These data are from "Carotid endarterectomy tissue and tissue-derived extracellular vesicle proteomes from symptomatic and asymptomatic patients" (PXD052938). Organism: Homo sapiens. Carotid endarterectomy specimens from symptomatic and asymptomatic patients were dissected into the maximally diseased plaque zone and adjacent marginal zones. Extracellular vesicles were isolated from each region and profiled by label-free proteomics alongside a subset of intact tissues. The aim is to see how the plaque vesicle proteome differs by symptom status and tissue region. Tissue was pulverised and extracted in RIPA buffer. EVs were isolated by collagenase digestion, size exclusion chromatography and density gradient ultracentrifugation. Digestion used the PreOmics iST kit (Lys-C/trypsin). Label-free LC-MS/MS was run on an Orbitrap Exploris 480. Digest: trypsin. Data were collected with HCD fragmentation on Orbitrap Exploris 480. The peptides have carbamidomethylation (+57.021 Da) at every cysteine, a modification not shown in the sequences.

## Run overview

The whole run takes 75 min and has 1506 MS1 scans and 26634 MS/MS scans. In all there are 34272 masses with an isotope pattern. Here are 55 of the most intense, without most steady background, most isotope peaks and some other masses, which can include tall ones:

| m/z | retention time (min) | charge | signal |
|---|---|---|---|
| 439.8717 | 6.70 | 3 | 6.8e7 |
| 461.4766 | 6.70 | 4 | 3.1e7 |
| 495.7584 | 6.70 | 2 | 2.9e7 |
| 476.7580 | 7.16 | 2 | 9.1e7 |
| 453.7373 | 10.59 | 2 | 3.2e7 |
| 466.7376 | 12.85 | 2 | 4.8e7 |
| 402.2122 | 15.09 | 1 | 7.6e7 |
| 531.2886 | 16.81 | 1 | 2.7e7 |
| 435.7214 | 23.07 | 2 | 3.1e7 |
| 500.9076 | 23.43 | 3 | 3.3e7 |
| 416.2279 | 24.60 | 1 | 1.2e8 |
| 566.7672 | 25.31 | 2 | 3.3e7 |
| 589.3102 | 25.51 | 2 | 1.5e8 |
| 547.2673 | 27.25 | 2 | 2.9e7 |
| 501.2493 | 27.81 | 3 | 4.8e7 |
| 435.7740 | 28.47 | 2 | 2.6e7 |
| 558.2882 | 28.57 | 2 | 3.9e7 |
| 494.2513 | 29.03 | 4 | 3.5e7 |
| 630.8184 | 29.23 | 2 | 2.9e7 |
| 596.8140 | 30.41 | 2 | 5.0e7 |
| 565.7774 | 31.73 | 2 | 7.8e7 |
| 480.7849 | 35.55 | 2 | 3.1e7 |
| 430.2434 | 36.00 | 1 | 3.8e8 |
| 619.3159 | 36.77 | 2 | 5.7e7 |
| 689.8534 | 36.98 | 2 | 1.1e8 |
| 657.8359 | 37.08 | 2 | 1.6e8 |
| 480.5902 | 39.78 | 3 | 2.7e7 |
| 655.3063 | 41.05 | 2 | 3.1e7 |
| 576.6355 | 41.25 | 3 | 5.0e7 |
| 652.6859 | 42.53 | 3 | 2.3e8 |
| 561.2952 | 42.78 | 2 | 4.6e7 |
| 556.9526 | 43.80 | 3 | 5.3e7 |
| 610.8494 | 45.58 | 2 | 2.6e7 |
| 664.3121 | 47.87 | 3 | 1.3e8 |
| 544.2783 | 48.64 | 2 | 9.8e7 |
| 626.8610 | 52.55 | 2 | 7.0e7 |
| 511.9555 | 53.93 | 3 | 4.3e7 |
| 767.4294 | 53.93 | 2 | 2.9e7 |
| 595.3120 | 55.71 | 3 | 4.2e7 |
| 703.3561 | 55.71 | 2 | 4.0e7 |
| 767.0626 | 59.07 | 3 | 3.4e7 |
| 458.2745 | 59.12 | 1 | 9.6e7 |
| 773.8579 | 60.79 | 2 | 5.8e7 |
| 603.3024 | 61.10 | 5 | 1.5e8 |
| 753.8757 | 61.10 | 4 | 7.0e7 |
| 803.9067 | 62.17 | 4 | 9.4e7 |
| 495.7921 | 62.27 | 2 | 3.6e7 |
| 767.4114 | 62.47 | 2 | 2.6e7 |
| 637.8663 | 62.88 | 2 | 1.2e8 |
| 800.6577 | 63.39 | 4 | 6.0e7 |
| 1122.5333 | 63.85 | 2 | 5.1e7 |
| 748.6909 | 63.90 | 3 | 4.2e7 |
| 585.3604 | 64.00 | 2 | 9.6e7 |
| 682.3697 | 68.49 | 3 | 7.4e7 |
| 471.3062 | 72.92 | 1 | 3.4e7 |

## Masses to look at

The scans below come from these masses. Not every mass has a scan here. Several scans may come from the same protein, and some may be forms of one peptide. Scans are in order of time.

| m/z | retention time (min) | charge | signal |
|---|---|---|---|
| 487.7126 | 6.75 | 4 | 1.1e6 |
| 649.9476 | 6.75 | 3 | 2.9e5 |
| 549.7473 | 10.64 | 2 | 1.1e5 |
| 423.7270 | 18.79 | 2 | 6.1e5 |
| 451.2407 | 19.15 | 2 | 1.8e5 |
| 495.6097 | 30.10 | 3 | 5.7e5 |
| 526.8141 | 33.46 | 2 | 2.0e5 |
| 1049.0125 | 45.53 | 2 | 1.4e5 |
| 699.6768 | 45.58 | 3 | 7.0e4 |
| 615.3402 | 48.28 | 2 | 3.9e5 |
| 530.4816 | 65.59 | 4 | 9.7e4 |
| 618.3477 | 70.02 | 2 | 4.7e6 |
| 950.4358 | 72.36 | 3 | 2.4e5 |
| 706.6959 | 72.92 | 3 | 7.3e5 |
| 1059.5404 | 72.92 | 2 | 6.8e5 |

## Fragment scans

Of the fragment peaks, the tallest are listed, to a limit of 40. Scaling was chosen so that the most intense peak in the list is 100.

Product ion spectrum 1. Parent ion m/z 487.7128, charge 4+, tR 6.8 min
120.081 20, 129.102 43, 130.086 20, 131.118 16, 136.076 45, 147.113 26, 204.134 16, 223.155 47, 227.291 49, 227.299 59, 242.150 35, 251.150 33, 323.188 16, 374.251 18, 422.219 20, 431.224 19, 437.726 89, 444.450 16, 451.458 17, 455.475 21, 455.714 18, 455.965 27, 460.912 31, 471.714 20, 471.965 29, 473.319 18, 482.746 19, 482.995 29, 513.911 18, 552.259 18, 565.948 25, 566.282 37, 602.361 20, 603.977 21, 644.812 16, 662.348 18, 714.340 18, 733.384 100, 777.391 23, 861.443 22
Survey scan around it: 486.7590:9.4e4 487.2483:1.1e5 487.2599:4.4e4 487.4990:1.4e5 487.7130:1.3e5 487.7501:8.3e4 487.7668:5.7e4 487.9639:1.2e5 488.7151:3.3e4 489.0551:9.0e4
Best hit: M[+15.9949]M[+15.9949]NGGHYTYSENRVEK [90%]
Protein: Parkinson disease protein 7 (PARK7, Q99497)
Peak assignments:
| m/z | ion |
|---|---|
| 129.102 | y1-H2O |
| 130.086 | y1-NH3 |
| 136.076 | Imm-Y |
| 147.113 | y1 |
| 323.188 | y5²⁺ |
| 422.219 | y7-H2O²⁺ |
| 431.224 | y7²⁺ |
| 471.714 | precursor-CH4SO⁴⁺ |
| 471.965 | precursor-CH4SO⁴⁺ M+1 |
| 513.911 | y13³⁺ |
| 644.812 | y10²⁺ |
| 861.443 | y7 |

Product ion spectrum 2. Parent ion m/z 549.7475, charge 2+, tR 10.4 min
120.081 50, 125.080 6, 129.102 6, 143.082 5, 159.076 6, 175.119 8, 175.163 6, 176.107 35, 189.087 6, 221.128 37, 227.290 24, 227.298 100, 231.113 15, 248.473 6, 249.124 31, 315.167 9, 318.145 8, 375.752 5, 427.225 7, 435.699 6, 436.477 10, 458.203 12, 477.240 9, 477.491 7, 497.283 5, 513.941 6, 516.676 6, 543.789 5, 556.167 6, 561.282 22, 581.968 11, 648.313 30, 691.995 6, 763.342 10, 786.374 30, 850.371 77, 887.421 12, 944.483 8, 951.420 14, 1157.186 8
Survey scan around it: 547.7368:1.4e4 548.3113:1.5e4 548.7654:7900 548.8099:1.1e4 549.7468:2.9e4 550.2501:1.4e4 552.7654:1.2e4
Best hit: FTSDSPM[+15.9949]AAR [99%]
Protein: Smoothelin (SMTN, P53814)
Peak assignments:
| m/z | ion |
|---|---|
| 120.081 | Imm-F |
| 143.082 | int. AA |
| 175.119 | y1 |
| 189.087 | int. TS |
| 221.128 | a2 |
| 231.113 | b2-H2O |
| 249.124 | b2 |
| 318.145 | b3-H2O |
| 497.283 | y5-CH4SO |
| 561.282 | y5 |
| 648.313 | y6 |
| 763.342 | y7 |
| 786.374 | y8-CH4SO |
| 850.371 | y8 |
| 887.421 | y9-CH4SO |
| 951.420 | y9 |

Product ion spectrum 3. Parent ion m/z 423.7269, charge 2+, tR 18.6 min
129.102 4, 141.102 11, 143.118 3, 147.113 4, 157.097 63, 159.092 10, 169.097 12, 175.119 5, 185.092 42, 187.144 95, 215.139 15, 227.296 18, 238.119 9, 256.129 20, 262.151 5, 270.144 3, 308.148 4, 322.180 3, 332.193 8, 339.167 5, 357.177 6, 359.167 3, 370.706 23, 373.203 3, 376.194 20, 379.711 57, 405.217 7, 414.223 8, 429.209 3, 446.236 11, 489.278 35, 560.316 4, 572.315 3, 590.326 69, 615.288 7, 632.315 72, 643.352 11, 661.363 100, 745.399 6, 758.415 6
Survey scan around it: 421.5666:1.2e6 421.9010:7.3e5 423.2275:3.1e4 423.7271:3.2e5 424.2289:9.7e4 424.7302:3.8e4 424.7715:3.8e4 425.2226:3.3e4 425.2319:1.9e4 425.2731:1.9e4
Best hit: TLWNGQK [99%]
Protein: Adenylyl cyclase-associated protein 1 (CAP1, Q01518)
Peak assignments:
| m/z | ion |
|---|---|
| 129.102 | y1-H2O |
| 147.113 | y1 |
| 159.092 | Imm-W |
| 187.144 | a2 |
| 215.139 | b2 |
| 308.148 | y5-NH3²⁺ |
| 332.193 | y3 |
| 373.203 | y6²⁺ |
| 429.209 | y4-NH3 |
| 446.236 | y4 |
| 615.288 | y5-NH3 |
| 632.315 | y5 |
| 745.399 | y6 |

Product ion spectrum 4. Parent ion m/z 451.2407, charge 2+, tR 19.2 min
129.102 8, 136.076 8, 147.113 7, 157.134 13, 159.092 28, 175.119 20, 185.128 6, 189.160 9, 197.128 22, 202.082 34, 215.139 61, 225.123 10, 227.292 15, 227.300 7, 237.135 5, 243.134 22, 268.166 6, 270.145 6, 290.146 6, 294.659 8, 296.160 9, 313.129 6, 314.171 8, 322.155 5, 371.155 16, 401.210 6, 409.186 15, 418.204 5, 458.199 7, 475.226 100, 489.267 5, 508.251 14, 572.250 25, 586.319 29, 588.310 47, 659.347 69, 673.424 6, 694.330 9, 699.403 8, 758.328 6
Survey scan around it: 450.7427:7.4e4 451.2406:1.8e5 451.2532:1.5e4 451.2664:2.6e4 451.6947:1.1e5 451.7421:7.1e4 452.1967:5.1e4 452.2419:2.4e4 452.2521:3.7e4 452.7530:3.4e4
Best hit: ELALGQDR [99%]
Protein: D-dopachrome decarboxylase (DDT, P30046) (or a close relative)
Peak assignments:
| m/z | ion |
|---|---|
| 157.134 | int. LA-CO |
| 175.119 | y1 |
| 185.128 | int. LA |
| 215.139 | a2 |
| 225.123 | b2-H2O |
| 243.134 | b2 |
| 290.146 | y2 |
| 294.659 | y5²⁺ |
| 296.160 | b3-H2O |
| 314.171 | b3 |
| 418.204 | y3 |
| 458.199 | y4-NH3 |
| 475.226 | y4 |
| 588.310 | y5 |
| 659.347 | y6 |

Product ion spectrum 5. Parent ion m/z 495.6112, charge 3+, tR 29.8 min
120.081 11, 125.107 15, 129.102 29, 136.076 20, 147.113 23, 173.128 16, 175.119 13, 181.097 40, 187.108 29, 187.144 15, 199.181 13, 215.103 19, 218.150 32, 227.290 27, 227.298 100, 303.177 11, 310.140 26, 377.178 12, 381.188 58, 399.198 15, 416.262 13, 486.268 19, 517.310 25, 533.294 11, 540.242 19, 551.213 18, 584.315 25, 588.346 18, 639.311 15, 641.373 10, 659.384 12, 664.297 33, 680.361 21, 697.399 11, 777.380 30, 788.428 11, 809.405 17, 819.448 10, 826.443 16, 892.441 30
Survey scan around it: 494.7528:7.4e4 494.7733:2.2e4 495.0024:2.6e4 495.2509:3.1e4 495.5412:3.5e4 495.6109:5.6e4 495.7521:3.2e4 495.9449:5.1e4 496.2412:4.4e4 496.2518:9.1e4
Best hit: VRAQEIEAATLAGR [99%]
Protein: Smoothelin (SMTN, P53814)
Peak assignments:
| m/z | ion |
|---|---|
| 120.081 | b2-NH3²⁺ |
| 175.119 | y1 |
| 303.177 | y3 |
| 416.262 | y4 |
| 517.310 | y5 |
| 584.315 | b5 |
| 588.346 | y6 |
| 641.373 | y7-H2O |
| 659.384 | y7 |
| 697.399 | b6 |
| 788.428 | y8 |
| 826.443 | b7 |

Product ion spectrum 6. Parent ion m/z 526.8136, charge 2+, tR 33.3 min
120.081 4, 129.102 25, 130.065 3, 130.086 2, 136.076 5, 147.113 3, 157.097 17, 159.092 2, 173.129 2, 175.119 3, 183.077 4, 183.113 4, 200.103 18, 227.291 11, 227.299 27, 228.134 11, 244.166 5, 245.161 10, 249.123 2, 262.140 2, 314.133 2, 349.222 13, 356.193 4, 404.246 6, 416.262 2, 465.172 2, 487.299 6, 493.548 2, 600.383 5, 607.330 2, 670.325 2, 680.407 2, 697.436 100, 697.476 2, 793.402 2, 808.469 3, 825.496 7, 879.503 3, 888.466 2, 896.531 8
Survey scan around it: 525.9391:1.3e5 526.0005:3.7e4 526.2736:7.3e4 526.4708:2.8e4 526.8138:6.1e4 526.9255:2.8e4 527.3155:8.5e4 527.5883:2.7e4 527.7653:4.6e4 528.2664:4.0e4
Best hit: GVAQPLAQLR [99%]
Protein: Smoothelin (SMTN, P53814)
Peak assignments:
| m/z | ion |
|---|---|
| 129.102 | a2 |
| 157.097 | b2 |
| 175.119 | y1 |
| 200.103 | int. AQ |
| 228.134 | b3 |
| 349.222 | y6²⁺ |
| 356.193 | b4 |
| 416.262 | y3 |
| 487.299 | y4 |
| 600.383 | y5 |
| 680.407 | y6-NH3 |
| 697.436 | y6 |
| 808.469 | y7-NH3 |
| 825.496 | y7 |
| 879.503 | y8-NH3 |
| 896.531 | y8 |

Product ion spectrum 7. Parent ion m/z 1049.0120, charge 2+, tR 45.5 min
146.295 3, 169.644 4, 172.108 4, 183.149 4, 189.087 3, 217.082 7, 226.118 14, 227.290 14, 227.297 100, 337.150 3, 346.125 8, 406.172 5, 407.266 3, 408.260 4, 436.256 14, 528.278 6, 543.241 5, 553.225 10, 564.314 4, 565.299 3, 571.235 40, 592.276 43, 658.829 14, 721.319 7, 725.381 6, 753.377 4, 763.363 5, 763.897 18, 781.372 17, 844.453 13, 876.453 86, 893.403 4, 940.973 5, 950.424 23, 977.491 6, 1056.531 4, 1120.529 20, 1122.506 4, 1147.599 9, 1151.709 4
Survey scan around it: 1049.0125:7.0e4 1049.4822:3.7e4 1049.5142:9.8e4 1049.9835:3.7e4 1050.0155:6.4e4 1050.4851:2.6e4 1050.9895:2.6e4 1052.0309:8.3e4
Best hit: SEEPGAPLPVAVGTAEPGGSM[+15.9949]K [90%]
Protein: Smoothelin (SMTN, P53814)
Peak assignments:
| m/z | ion |
|---|---|
| 189.087 | a2 |
| 217.082 | b2 |
| 226.118 | int. PGA |
| 346.125 | b3 |
| 407.266 | int. PLPV |
| 436.256 | int. PGAPL |
| 528.278 | y6-CH4SO |
| 543.241 | a6 |
| 553.225 | b6-H2O |
| 571.235 | b6 |
| 592.276 | y6 |
| 658.829 | y14²⁺ |
| 721.319 | y7 |
| 753.377 | a8 |
| 763.363 | b8-H2O |
| 763.897 | y16²⁺ |
| 781.372 | b8 |
| 844.453 | y19-CH4SO²⁺ |
| 876.453 | y19²⁺ |
| 893.403 | y9 |
| 940.973 | y20²⁺ |
| 950.424 | y10 |
| 977.491 | b10 |
| 1056.531 | y12-CH4SO |
| 1120.529 | y12 |
| 1147.599 | b12 |

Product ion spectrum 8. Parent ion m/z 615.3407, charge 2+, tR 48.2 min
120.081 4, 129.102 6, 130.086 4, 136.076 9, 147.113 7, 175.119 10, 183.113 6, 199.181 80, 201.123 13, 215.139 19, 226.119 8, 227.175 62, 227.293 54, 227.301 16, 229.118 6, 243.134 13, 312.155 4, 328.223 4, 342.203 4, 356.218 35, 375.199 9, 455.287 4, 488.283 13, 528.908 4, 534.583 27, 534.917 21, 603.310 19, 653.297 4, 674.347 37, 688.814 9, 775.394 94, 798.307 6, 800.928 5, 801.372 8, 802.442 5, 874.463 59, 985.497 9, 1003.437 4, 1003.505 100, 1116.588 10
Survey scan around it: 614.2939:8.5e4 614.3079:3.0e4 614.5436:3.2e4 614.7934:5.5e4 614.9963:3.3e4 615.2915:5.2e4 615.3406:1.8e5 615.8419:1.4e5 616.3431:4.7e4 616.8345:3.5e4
Best hit: LLEVTADLAER [99%]
Protein: Smoothelin (SMTN, P53814)
Peak assignments:
| m/z | ion |
|---|---|
| 175.119 | y1 |
| 183.113 | int. VT-H2O |
| 199.181 | a2 |
| 201.123 | int. VT |
| 215.139 | int. LE-CO |
| 227.175 | b2 |
| 229.118 | int. EV |
| 243.134 | int. LE |
| 328.223 | a3 |
| 342.203 | int. LEV |
| 356.218 | b3 |
| 375.199 | y3 |
| 455.287 | b4 |
| 488.283 | y4 |
| 603.310 | y5 |
| 674.347 | y6 |
| 775.394 | y7 |
| 874.463 | y8 |
| 985.497 | y9-H2O |
| 1003.505 | y9 |
| 1116.588 | y10 |

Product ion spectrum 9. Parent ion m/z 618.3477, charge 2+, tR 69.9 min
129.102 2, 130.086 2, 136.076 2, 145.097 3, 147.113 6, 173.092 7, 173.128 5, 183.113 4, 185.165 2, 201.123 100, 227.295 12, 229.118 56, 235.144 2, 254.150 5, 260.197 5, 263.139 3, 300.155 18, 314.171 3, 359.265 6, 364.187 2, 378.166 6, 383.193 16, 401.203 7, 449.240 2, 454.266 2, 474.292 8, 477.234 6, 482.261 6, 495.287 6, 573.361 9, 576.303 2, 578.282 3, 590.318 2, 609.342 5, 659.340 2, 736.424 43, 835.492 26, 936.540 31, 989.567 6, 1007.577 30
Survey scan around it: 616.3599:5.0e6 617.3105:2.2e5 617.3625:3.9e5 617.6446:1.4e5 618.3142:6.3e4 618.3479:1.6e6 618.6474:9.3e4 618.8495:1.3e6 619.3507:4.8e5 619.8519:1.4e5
Best hit: DLATVYVDVLK [99%]
Protein: Apolipoprotein A-I (APOA1, P02647)
Peak assignments:
| m/z | ion |
|---|---|
| 129.102 | y1-H2O |
| 130.086 | y1-NH3 |
| 136.076 | Imm-Y |
| 145.097 | int. AT-CO |
| 147.113 | y1 |
| 173.092 | int. AT |
| 201.123 | a2 |
| 229.118 | b2 |
| 235.144 | int. VY-CO |
| 260.197 | y2 |
| 263.139 | int. VY |
| 300.155 | b3 |
| 314.171 | int. VDV |
| 359.265 | y3 |
| 364.187 | int. TVY |
| 378.166 | int. YVD |
| 383.193 | b4-H2O |
| 401.203 | b4 |
| 474.292 | y4 |
| 477.234 | int. VYVD |
| 482.261 | b5-H2O |
| 495.287 | y9-H2O²⁺ |
| 573.361 | y5 |
| 609.342 | precursor-H2O²⁺ |
| 736.424 | y6 |
| 835.492 | y7 |
| 936.540 | y8 |
| 989.567 | y9-H2O |
| 1007.577 | y9 |

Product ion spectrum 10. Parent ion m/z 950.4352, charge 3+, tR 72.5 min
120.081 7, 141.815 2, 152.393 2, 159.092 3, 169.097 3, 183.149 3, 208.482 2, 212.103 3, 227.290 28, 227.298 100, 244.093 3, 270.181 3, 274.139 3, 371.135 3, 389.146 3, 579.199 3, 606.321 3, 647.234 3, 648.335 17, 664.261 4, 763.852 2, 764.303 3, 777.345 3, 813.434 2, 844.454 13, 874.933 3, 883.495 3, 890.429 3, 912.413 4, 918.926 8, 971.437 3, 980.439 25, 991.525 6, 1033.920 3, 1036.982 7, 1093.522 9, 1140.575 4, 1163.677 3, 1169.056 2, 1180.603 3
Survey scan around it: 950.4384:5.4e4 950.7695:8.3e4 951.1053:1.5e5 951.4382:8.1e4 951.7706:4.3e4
Best hit: SSEM[+15.9949]NVLIPTEGGDFNEFPVPEQFK and a sodium ion in place of a proton (+21.982 Da), position not fixed by the fragments [40%]
Protein: Adenylyl cyclase-associated protein 1 (CAP1, Q01518), if the peptide is right
Peak assignments:
| m/z | ion |
|---|---|
| 120.081 | Imm-F |
| 579.199 | int. PTE[+21.9819]GGD |
| 647.234 | b6-NH3 |
| 648.335 | y5 |
| 664.261 | b6 |
| 777.345 | b7 |
| 844.454 | y7 |
| 890.429 | b8 |
| 971.437 | y17-H2O²⁺ |
| 980.439 | y17²⁺ |
| 991.525 | y8 |
| 1036.982 | y18²⁺ |
| 1093.522 | y19²⁺ |

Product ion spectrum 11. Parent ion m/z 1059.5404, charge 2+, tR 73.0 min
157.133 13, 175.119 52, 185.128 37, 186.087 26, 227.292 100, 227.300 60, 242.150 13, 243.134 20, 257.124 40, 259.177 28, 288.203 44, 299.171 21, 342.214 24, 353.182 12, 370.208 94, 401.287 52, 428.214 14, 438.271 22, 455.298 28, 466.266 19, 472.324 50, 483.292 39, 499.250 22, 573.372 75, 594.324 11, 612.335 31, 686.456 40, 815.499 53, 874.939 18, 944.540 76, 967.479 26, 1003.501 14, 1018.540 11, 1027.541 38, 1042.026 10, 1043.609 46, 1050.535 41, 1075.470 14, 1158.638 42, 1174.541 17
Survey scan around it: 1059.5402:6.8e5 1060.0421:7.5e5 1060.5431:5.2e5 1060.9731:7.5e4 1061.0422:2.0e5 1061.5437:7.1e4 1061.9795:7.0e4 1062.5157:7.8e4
Best hit: LAGQLESM[+15.9949]NDVEELTALLR [99%]
Protein: Smoothelin (SMTN, P53814)
Peak assignments:
| m/z | ion |
|---|---|
| 157.133 | a2 |
| 175.119 | y1 |
| 185.128 | b2 |
| 186.087 | int. GQ |
| 242.150 | b3 |
| 243.134 | int. LE |
| 257.124 | int. AGQ |
| 288.203 | y2 |
| 299.171 | int. GQL |
| 342.214 | a4 |
| 353.182 | b4-NH3 |
| 370.208 | b4 |
| 401.287 | y3 |
| 428.214 | int. GQLE |
| 455.298 | y4-NH3 |
| 466.266 | b5-NH3 |
| 472.324 | y4 |
| 483.292 | b5 |
| 573.372 | y5 |
| 594.324 | b6-H2O |
| 612.335 | b6 |
| 686.456 | y6 |
| 815.499 | y7 |
| 874.939 | y15²⁺ |
| 944.540 | y8 |
| 967.479 | y17²⁺ |
| 1027.541 | precursor-CH4SO²⁺ |
| 1043.609 | y9 |
| 1050.535 | precursor-H2O²⁺ |
| 1075.470 | b10 |
| 1158.638 | y10 |
| 1174.541 | b11 |

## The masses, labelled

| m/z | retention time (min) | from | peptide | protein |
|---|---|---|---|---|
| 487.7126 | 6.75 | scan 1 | M[+15.9949]M[+15.9949]NGGHYTYSENRVEK | PARK7 |
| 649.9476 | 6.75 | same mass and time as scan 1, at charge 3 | M[+15.9949]M[+15.9949]NGGHYTYSENRVEK | PARK7 |
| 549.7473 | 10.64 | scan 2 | FTSDSPM[+15.9949]AAR | SMTN |
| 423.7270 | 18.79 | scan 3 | TLWNGQK | CAP1 |
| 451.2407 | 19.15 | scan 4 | ELALGQDR | DDT (or a close relative) |
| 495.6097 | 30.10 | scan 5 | VRAQEIEAATLAGR | SMTN |
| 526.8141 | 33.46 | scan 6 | GVAQPLAQLR | SMTN |
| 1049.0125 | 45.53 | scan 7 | SEEPGAPLPVAVGTAEPGGSM[+15.9949]K | SMTN |
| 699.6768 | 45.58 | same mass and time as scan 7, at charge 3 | SEEPGAPLPVAVGTAEPGGSM[+15.9949]K | SMTN |
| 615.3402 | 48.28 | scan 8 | LLEVTADLAER | SMTN |
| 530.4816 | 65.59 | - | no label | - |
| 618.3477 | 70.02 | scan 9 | DLATVYVDVLK | APOA1 |
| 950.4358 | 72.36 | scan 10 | SSEM[+15.9949]NVLIPTEGGDFNEFPVPEQFK plus a sodium ion in place of a proton (+21.982 Da), site not determined (only a guess) | CAP1, if the peptide is right |
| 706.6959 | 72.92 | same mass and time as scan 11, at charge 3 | LAGQLESM[+15.9949]NDVEELTALLR | SMTN |
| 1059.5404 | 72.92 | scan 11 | LAGQLESM[+15.9949]NDVEELTALLR | SMTN |

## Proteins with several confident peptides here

- Scans 2, 5, 6, 7, 8 and 11: 6 peptides of Smoothelin (SMTN, P53814). These scans cover residues 17-27, 82-100, 118-131, 337-346, 399-408 and 437-458 of its 917 residues.